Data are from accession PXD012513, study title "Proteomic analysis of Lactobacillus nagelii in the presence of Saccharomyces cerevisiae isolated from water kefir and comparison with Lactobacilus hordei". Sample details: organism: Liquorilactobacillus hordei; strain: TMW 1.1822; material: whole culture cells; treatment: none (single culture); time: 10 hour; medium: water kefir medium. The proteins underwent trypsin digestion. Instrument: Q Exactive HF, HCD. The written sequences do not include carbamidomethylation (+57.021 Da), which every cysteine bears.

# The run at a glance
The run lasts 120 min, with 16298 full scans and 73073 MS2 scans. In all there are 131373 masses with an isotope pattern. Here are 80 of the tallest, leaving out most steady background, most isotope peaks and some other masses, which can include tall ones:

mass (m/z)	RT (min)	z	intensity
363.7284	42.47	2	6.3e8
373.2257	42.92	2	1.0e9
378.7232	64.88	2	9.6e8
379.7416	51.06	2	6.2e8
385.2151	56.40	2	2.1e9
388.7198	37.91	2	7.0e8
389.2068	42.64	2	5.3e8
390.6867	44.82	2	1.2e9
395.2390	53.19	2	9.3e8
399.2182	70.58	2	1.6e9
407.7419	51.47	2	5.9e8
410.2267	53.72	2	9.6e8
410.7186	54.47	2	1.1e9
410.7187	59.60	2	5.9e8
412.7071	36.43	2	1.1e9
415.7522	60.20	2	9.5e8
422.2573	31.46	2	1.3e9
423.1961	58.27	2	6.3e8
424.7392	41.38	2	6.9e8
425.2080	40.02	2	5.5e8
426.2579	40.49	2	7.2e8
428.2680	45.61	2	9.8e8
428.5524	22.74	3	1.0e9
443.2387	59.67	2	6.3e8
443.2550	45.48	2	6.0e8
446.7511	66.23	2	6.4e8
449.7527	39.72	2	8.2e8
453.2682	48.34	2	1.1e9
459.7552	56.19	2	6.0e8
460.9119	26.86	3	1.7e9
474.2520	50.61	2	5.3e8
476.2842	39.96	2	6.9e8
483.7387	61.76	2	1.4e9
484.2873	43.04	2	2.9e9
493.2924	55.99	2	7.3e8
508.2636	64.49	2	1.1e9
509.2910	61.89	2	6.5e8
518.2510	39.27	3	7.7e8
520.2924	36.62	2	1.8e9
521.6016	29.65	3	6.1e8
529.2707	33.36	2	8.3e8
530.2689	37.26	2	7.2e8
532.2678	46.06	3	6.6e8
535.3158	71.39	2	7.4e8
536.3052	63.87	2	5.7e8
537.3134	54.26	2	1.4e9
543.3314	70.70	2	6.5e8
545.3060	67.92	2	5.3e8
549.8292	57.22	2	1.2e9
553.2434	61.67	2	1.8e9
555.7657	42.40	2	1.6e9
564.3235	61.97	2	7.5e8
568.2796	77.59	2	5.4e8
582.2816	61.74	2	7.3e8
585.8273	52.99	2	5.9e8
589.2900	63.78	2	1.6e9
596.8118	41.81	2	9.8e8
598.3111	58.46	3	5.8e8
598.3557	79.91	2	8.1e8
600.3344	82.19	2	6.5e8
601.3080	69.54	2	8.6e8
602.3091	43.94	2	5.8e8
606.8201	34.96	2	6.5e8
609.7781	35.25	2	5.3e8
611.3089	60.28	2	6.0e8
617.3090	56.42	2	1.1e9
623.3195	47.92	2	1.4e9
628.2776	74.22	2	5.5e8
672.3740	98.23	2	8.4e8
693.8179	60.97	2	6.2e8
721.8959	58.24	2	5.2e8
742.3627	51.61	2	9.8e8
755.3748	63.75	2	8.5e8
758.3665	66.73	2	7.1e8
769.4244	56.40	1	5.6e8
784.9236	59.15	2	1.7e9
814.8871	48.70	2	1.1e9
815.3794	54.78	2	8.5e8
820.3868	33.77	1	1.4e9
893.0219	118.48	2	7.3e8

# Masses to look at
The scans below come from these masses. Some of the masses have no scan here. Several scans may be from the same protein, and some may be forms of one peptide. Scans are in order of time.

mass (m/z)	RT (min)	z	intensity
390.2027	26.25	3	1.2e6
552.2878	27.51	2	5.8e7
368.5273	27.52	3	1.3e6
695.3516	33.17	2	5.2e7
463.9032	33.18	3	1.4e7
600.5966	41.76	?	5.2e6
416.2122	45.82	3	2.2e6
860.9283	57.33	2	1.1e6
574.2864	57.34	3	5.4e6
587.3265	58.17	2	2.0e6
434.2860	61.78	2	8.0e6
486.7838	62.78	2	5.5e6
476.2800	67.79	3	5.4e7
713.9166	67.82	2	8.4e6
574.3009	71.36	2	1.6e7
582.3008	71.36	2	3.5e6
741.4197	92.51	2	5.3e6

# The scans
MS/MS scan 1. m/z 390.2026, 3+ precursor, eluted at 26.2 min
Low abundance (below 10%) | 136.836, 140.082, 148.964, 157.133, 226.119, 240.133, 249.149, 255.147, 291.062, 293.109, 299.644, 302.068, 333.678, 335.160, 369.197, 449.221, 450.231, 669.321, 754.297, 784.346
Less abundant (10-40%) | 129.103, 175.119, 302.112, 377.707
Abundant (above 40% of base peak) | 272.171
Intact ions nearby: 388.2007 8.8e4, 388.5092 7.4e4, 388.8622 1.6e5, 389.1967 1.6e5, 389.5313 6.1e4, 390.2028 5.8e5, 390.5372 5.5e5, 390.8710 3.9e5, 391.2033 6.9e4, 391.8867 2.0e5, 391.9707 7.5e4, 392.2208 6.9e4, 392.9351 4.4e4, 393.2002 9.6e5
Best hit: (-17.03)-QKDKDAIDPR
Confidence: very high
From: DNA-binding protein (BSQ49_07835, A0A3S6QPX7, Liquorilactobacillus hordei)
Assigned peaks: 175.12 is y1+; 240.13 is b2+; 255.15 is y2-NH3+; 272.17 is y2+; 299.64 is b5++; 335.16 is b6++; 449.22 is b8++; 669.32 is b6+

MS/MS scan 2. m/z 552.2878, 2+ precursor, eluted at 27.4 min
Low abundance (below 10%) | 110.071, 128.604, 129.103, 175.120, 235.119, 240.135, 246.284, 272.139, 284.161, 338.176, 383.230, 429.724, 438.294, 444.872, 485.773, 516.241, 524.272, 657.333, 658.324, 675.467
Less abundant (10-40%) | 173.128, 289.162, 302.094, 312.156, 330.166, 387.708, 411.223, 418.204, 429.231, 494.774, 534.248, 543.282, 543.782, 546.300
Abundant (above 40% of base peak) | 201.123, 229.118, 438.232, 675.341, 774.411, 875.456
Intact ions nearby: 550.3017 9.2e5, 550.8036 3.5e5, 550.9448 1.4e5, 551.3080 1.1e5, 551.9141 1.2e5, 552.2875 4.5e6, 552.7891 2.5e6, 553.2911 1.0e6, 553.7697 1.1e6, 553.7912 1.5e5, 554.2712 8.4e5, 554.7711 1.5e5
Best hit: DLTVEKENR
Confidence: very high
From: DNA-binding response regulator (BSQ49_07230, A0A3S6QPU3, Liquorilactobacillus hordei)
Assigned peaks: 175.12 is y1+; 201.12 is a2+; 229.12 is b2+; 272.14 is y2-NH3+; 289.16 is y2+; 312.16 is b3-H2O+; 330.17 is b3+; 338.18 is y5++; 387.71 is y6++; 411.22 is b4-H2O+; 418.20 is y3+; 429.23 is b4+; 438.23 is y7++; 485.77 is y8-H2O++; 494.77 is y8++; 543.28 is p-H2O++; 543.78 is p-H2O++ isotope; 546.30 is y4+; 657.33 is y5-H2O+; 675.34 is y5+; 774.41 is y6+; 875.46 is y7+

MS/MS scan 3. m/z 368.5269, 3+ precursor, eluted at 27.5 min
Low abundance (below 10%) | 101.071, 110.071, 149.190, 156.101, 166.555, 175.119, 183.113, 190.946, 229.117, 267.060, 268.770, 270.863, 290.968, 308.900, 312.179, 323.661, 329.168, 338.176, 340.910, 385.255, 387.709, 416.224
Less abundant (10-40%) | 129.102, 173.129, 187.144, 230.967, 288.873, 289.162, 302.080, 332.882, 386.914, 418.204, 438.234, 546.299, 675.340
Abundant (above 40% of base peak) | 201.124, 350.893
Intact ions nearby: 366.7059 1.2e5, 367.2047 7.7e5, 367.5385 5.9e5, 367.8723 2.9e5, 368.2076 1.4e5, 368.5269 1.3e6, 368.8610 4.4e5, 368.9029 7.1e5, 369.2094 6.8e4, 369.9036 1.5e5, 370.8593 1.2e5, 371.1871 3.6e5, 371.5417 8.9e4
The same neutral mass as scan 2, at another charge and at about the same time. Shared peaks include that scan's y1+, y2+, y3+, y4+, y5+, y5++, y6++ and y7++.
Best hit: DLTVEKENR
Confidence: very high
From: DNA-binding response regulator (BSQ49_07230, A0A3S6QPU3, Liquorilactobacillus hordei)
Assigned peaks: 175.12 is y1+; 201.12 is a2+; 229.12 is b2+; 289.16 is y2+; 329.17 is y5-H2O++; 338.18 is y5++; 387.71 is y6++; 418.20 is y3+; 438.23 is y7++; 546.30 is y4+; 675.34 is y5+

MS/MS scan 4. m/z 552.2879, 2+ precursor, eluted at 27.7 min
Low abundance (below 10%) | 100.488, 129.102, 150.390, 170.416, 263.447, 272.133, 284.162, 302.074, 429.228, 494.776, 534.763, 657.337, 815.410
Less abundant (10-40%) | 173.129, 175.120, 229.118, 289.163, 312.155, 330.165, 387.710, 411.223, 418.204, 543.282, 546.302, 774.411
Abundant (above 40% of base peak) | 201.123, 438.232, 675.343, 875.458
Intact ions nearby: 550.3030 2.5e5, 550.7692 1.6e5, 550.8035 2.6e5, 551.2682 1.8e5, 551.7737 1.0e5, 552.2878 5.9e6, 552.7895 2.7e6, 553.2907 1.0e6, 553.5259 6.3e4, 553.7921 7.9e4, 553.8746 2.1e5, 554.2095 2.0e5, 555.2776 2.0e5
The same precursor as scan 2 and at about the same time. The peaks in common include that scan's y3+, y4+, y5+, y6+, y6++, y7+, y7++ and y8++.
Best hit: DLTVEKENR
Confidence: very high
From: DNA-binding response regulator (BSQ49_07230, A0A3S6QPU3, Liquorilactobacillus hordei)
Assigned peaks: 175.12 is y1+; 201.12 is a2+; 229.12 is b2+; 272.13 is y2-NH3+; 289.16 is y2+; 312.16 is b3-H2O+; 330.17 is b3+; 387.71 is y6++; 411.22 is b4-H2O+; 418.20 is y3+; 429.23 is b4+; 438.23 is y7++; 494.78 is y8++; 543.28 is p-H2O++; 546.30 is y4+; 657.34 is y5-H2O+; 675.34 is y5+; 774.41 is y6+; 815.41 is b7+; 875.46 is y7+

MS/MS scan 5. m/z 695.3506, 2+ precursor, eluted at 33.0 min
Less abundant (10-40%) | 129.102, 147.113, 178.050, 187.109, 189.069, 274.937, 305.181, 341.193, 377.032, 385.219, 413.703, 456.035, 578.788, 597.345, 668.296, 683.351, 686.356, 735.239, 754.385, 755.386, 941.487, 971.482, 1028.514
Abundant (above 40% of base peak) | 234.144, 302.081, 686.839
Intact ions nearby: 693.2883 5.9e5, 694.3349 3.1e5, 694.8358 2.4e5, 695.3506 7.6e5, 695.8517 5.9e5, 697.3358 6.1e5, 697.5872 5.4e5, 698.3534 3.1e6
Best hit: RIDIESEQNASK
Confidence: high
From: DNA-binding response regulator (BSQ49_07230, A0A3S6QPU3, Liquorilactobacillus hordei)
Assigned peaks: 129.10 is y1-H2O+; 147.11 is y1+; 234.14 is y2+; 305.18 is y3+; 385.22 is b3+; 413.70 is b7-NH3++; 578.79 is b10++; 686.36 is p-H2O++; 686.84 is p-NH3++; 971.48 is b8+

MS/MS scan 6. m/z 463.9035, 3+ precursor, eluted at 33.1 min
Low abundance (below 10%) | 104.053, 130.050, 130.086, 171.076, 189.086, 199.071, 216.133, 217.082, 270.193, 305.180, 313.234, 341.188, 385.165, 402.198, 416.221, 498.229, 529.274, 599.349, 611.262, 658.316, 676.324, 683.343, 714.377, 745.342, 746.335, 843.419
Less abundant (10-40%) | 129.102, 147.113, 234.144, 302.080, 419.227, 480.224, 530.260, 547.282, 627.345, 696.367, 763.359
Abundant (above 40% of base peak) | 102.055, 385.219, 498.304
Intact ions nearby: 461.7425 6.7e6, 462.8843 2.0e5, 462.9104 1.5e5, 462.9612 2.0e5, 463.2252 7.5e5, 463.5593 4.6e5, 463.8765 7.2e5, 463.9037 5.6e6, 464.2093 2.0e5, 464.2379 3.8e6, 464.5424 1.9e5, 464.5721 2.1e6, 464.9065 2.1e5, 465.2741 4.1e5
Same neutral mass as scan 5, in a different charge state and at about the same time. Shared peaks include that scan's b3+, y1+, y2+ and y3+.
Best hit: RIDIESEQNASK
Confidence: very high
From: DNA-binding response regulator (BSQ49_07230, A0A3S6QPU3, Liquorilactobacillus hordei)
Assigned peaks: 102.06 is E immonium; 129.10 is y1-H2O+; 130.09 is y1-NH3+; 147.11 is y1+; 189.09 is internal ES-CO; 199.07 is internal ES-H2O; 216.13 is y2-H2O+; 217.08 is internal ES; 234.14 is y2+; 270.19 is b2+; 305.18 is y3+; 385.22 is b3+; 402.20 is y4-NH3+; 419.23 is y4+; 498.30 is b4+; 529.27 is y5-H2O+; 530.26 is y5-NH3+; 547.28 is y5+; 599.35 is a5+; 627.35 is b5+; 658.32 is y6-H2O+; 676.32 is y6+; 696.37 is b6-H2O+; 714.38 is b6+; 745.34 is y7-H2O+; 746.34 is y7-NH3+; 763.36 is y7+; 843.42 is b7+

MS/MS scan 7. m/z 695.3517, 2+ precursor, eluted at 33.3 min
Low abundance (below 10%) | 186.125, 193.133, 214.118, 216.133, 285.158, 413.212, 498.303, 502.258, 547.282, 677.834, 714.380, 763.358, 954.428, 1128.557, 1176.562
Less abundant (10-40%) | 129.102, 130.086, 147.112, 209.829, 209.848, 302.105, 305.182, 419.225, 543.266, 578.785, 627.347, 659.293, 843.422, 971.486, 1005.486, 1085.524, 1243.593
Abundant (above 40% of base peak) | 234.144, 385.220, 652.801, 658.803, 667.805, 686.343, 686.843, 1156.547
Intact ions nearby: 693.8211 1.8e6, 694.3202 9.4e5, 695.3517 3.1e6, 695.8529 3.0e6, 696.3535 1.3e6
Same neutral mass as scan 6, in a different charge state and at about the same time. Recurring here: that scan's b6+, b7+, y1+, y2+, y3+, y4+, y5+ and y7+.
Best hit: RIDIESEQNASK
Confidence: very high
From: DNA-binding response regulator (BSQ49_07230, A0A3S6QPU3, Liquorilactobacillus hordei)
Assigned peaks: 129.10 is y1-H2O+; 130.09 is y1-NH3+; 147.11 is y1+; 216.13 is y2-H2O+; 234.14 is y2+; 305.18 is y3+; 385.22 is b3+; 413.21 is b7-H2O++; 419.23 is y4+; 498.30 is b4+; 543.27 is b9++; 547.28 is y5+; 578.79 is b10++; 627.35 is b5+; 686.34 is p-H2O++; 686.84 is p-NH3++; 714.38 is b6+; 763.36 is y7+; 843.42 is b7+; 971.49 is b8+; 1005.49 is y9+; 1085.52 is b9+; 1243.59 is b11+

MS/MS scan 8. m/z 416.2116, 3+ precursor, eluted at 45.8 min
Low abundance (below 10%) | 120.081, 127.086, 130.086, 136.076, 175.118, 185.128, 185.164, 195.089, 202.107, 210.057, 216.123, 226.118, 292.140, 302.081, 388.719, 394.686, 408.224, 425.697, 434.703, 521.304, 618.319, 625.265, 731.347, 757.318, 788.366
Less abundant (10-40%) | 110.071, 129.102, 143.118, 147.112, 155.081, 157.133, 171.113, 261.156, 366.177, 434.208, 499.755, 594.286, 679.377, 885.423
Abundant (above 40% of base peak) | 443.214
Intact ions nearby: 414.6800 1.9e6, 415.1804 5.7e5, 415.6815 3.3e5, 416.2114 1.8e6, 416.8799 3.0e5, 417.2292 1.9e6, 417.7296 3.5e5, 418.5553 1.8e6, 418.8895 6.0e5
Best hit: unknown

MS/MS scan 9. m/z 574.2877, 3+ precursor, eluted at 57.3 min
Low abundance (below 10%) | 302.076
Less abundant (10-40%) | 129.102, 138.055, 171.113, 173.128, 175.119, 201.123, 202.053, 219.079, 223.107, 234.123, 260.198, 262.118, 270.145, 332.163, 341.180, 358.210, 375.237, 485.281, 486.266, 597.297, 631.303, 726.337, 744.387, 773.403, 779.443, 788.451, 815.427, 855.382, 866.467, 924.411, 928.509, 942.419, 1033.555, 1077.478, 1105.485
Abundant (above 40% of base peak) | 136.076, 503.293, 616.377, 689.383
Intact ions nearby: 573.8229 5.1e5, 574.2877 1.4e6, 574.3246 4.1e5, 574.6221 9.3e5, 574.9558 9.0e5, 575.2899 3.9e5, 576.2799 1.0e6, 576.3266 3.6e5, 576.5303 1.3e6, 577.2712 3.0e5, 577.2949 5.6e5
Best hit: IDRPDEESYIQTVR
Confidence: very high
From: DNA-binding response regulator (BSQ49_07230, A0A3S6QPU3, Liquorilactobacillus hordei)
Assigned peaks: 136.08 is Y immonium; 175.12 is y1+; 201.12 is a2+; 358.21 is y3-NH3+; 375.24 is y3+; 485.28 is y4-H2O+; 486.27 is y4-NH3+; 503.29 is y4+; 597.30 is b5+; 616.38 is y5+; 726.34 is b6+; 779.44 is y6+; 855.38 is b7+; 866.47 is y7+; 924.41 is b8-H2O+; 942.42 is b8+; 1077.48 is a9+; 1105.49 is b9+
Probable second peptide in the scan: AM(+15.99)IALDGTPNK/2 at m/z 573.80, with 219.08 is b2+; 332.16 is b3+; 631.30 is y6+; 744.39 is y7+; 815.43 is y8+; 928.51 is y9+

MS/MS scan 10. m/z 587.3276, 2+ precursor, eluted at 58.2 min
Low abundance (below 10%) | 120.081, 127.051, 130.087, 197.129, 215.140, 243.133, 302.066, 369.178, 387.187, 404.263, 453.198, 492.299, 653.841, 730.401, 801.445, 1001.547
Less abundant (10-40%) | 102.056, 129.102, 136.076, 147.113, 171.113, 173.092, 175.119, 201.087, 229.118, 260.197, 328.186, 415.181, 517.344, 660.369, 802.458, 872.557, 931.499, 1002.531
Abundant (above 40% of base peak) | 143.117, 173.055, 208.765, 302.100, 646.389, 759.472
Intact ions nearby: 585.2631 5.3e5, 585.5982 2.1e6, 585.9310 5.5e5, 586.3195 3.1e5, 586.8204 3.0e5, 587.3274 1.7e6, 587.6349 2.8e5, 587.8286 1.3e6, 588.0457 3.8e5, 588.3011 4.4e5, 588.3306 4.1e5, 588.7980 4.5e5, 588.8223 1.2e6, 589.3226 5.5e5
Best hit: GDEIIELTKR
Confidence: very high
From: DNA-binding response regulator (BSQ49_07230, A0A3S6QPU3, Liquorilactobacillus hordei)
Assigned peaks: 102.06 is E immonium; 173.06 is b2+; 175.12 is y1+; 197.13 is internal LT-H2O; 215.14 is internal LT; 243.13 is internal EI; 302.10 is b3+; 387.19 is a4+; 404.26 is y3+; 415.18 is b4+; 492.30 is y8-H2O++; 517.34 is y4+; 646.39 is y5+; 759.47 is y6+; 872.56 is y7+

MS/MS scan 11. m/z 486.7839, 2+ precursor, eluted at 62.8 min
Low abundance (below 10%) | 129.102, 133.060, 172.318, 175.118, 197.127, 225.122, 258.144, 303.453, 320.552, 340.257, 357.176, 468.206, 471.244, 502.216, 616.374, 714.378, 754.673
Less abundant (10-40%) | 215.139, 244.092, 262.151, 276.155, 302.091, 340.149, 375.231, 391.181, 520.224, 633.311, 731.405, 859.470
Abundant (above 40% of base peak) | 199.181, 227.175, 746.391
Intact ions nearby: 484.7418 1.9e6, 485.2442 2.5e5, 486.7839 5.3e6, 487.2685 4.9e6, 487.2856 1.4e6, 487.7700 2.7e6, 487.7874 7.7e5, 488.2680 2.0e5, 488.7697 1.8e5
Best hit: ILIIEDEK
Confidence: very high
From: DNA-binding response regulator (BSQ49_07230, A0A3S6QPU3, Liquorilactobacillus hordei)
Assigned peaks: 129.10 is y1-H2O+; 199.18 is a2+; 227.18 is b2+; 258.14 is y2-H2O+; 276.16 is y2+; 340.26 is b3+; 391.18 is y3+; 471.24 is internal IIED; 502.22 is y4-H2O+; 520.22 is y4+; 633.31 is y5+; 746.39 is y6+; 859.47 is y7+

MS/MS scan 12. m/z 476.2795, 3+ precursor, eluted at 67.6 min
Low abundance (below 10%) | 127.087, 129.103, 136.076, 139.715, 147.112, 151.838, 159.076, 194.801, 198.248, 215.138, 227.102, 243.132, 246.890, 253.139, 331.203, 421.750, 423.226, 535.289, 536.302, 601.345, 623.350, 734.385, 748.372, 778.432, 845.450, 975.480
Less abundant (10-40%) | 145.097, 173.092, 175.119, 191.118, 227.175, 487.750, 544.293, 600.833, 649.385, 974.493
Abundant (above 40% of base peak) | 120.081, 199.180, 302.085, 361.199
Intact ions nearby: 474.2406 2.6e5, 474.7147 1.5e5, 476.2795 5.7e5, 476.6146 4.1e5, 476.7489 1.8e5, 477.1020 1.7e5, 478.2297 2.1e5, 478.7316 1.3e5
Compared with scan 11, this peptide measures about 454.26 Da heavier. Shared peaks include scan 11's b2+. Moved by the same mass: scan 11's y3+ to 845.45 (y7+ here), y4+ to 974.49 (y8+ here).
Best hit: ILIIEDEKNLAR
Confidence: high
From: DNA-binding response regulator (BSQ49_07230, A0A3S6QPU3, Liquorilactobacillus hordei)
Assigned peaks: 175.12 is y1+; 199.18 is a2+; 227.18 is b2+; 423.23 is y7++; 487.75 is y8++; 535.29 is y9-H2O++; 544.29 is y9++; 600.83 is y10++; 845.45 is y7+; 974.49 is y8+

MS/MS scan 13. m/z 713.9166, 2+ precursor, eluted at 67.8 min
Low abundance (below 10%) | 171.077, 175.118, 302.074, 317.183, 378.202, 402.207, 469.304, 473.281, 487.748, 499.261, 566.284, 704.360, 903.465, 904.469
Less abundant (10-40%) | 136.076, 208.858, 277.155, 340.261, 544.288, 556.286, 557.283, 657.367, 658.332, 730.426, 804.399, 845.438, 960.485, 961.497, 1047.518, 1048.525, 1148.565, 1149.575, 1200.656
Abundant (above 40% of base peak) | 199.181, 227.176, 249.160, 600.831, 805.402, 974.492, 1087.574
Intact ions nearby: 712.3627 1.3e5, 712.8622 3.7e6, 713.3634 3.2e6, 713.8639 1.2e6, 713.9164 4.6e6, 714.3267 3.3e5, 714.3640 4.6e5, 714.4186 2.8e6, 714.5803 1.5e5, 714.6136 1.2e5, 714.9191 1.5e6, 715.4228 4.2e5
The same neutral mass as scan 12, at another charge and at about the same time. The peaks in common include that scan's b2+, y1+, y7+, y8+, y8++, y9++ and y10++.
Best hit: ILIIEDEKNLAR
Confidence: very high
From: DNA-binding response regulator (BSQ49_07230, A0A3S6QPU3, Liquorilactobacillus hordei)
Assigned peaks: 175.12 is y1+; 199.18 is a2+; 227.18 is b2+; 340.26 is b3+; 469.30 is internal LIIE; 473.28 is y4+; 487.75 is y8++; 544.29 is y9++; 600.83 is y10++; 657.37 is y11++; 730.43 is y6+; 845.44 is y7+; 974.49 is y8+; 1087.57 is y9+; 1200.66 is y10+

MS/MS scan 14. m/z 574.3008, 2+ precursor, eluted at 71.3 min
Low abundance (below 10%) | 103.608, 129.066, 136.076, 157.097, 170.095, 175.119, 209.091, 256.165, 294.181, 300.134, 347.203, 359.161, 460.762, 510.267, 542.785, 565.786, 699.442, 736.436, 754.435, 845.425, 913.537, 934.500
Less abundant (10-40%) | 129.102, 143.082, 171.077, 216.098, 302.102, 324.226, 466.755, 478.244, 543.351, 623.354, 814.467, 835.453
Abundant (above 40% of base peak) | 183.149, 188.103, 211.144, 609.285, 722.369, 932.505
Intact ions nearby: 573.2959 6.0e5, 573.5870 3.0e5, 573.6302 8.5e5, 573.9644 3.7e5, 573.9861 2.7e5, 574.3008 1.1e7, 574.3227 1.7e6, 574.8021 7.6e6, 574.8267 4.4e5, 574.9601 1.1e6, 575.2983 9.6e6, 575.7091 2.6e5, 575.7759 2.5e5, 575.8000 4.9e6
Best hit: NTPIIMMTAR
Confidence: very high
From: DNA-binding response regulator (BSQ49_07230, A0A3S6QPU3, Liquorilactobacillus hordei)
Assigned peaks: 175.12 is y1+; 183.15 is internal PI-CO; 188.10 is a2+; 211.14 is internal PI; 216.10 is b2+; 324.23 is internal PII; 347.20 is y3+; 466.76 is y8++; 478.24 is y4+; 565.79 is p-NH3++; 609.29 is y5+; 722.37 is y6+; 835.45 is y7+; 932.51 is y8+

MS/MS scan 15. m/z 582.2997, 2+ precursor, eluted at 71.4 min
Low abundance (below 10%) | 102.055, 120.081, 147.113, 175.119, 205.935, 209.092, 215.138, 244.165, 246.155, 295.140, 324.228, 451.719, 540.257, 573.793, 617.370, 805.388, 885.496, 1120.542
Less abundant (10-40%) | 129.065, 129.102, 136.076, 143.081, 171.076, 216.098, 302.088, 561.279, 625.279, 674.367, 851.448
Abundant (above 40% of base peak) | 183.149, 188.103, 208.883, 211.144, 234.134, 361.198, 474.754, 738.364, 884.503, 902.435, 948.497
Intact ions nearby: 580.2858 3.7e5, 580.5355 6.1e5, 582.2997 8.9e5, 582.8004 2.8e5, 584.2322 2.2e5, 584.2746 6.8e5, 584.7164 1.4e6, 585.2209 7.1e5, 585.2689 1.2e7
Relative to scan 14, this peptide measures about 16.00 Da heavier. The peaks in common include scan 14's b2+ and y1+. Shifted by that mass, divided by the ion's charge: that scan's y5+ to 625.28, y6+ to 738.36, y7+ to 851.45, y8+ to 948.50, y8++ to 474.75.
Best hit: NTPIIMM(+15.99)TAR
Confidence: low
Competing matches: NTPIIM(+15.99)MTAR [low]
From: DNA-binding response regulator (BSQ49_07230, A0A3S6QPU3, Liquorilactobacillus hordei)
Assigned peaks (first sequence): 175.12 is y1+; 188.10 is a2+; 216.10 is b2+; 246.16 is y2+; 295.14 is b3-H2O+; 324.23 is internal PII; 474.75 is y8++; 561.28 is y5-CH4SO+; 625.28 is y5+; 674.37 is y6-CH4SO+; 738.36 is y6+; 851.45 is y7+; 884.50 is y8-CH4SO+; 948.50 is y8+

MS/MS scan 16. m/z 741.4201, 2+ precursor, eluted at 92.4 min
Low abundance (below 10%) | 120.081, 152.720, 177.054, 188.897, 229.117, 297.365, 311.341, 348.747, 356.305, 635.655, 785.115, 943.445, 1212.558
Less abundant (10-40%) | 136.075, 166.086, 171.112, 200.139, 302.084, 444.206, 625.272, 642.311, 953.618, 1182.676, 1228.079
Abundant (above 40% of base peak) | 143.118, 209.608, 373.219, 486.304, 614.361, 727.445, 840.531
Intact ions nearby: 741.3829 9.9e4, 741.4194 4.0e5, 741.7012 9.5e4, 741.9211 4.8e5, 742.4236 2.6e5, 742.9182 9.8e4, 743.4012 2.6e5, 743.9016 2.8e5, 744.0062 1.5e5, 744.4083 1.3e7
Best hit: AVEDNILLQIPTR
Confidence: very high
From: DNA-binding protein (BSQ49_07835, A0A3S6QPX7, Liquorilactobacillus hordei)
Assigned peaks: 143.12 is a2+; 171.11 is b2+; 229.12 is internal VE; 373.22 is y3+; 486.30 is y4+; 614.36 is y5+; 642.31 is b6+; 727.45 is y6+; 840.53 is y7+; 953.62 is y8+; 1182.68 is y10+

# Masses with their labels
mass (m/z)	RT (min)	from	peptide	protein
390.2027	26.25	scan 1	(-17.03)-QKDKDAIDPR	DNA-binding protein (A0A3S6QPX7)
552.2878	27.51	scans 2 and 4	DLTVEKENR	DNA-binding response regulator (A0A3S6QPU3)
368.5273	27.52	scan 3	DLTVEKENR	DNA-binding response regulator (A0A3S6QPU3)
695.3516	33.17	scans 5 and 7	RIDIESEQNASK	DNA-binding response regulator (A0A3S6QPU3)
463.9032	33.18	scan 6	RIDIESEQNASK	DNA-binding response regulator (A0A3S6QPU3)
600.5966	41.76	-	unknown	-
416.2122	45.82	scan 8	unknown	-
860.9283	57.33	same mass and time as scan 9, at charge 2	IDRPDEESYIQTVR	DNA-binding response regulator (A0A3S6QPU3)
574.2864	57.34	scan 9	IDRPDEESYIQTVR	DNA-binding response regulator (A0A3S6QPU3)
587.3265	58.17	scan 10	GDEIIELTKR	DNA-binding response regulator (A0A3S6QPU3)
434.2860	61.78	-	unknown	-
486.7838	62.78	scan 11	ILIIEDEK	DNA-binding response regulator (A0A3S6QPU3)
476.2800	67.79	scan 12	ILIIEDEKNLAR	DNA-binding response regulator (A0A3S6QPU3)
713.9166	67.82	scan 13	ILIIEDEKNLAR	DNA-binding response regulator (A0A3S6QPU3)
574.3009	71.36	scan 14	NTPIIMMTAR	DNA-binding response regulator (A0A3S6QPU3)
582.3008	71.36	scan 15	NTPIIMM(+15.99)TAR (site uncertain)	DNA-binding response regulator (A0A3S6QPU3)
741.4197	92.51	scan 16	AVEDNILLQIPTR	DNA-binding protein (A0A3S6QPX7)

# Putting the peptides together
- Scans 1 and 16: 2 peptides of DNA-binding protein (BSQ49_07835, A0A3S6QPX7, Liquorilactobacillus hordei). These scans cover residues 117-129 and 159-168 of its 178 residues.
- Scans 2, 3, 4, 5, 6, 7, 9, 10, 11, 12, 13, 14 and 15: 7 peptides of DNA-binding response regulator (BSQ49_07230, A0A3S6QPU3, Liquorilactobacillus hordei). These scans cover residues 4-15, 72-81, 118-129, 137-145, 150-159 and 207-220 of its 228 residues.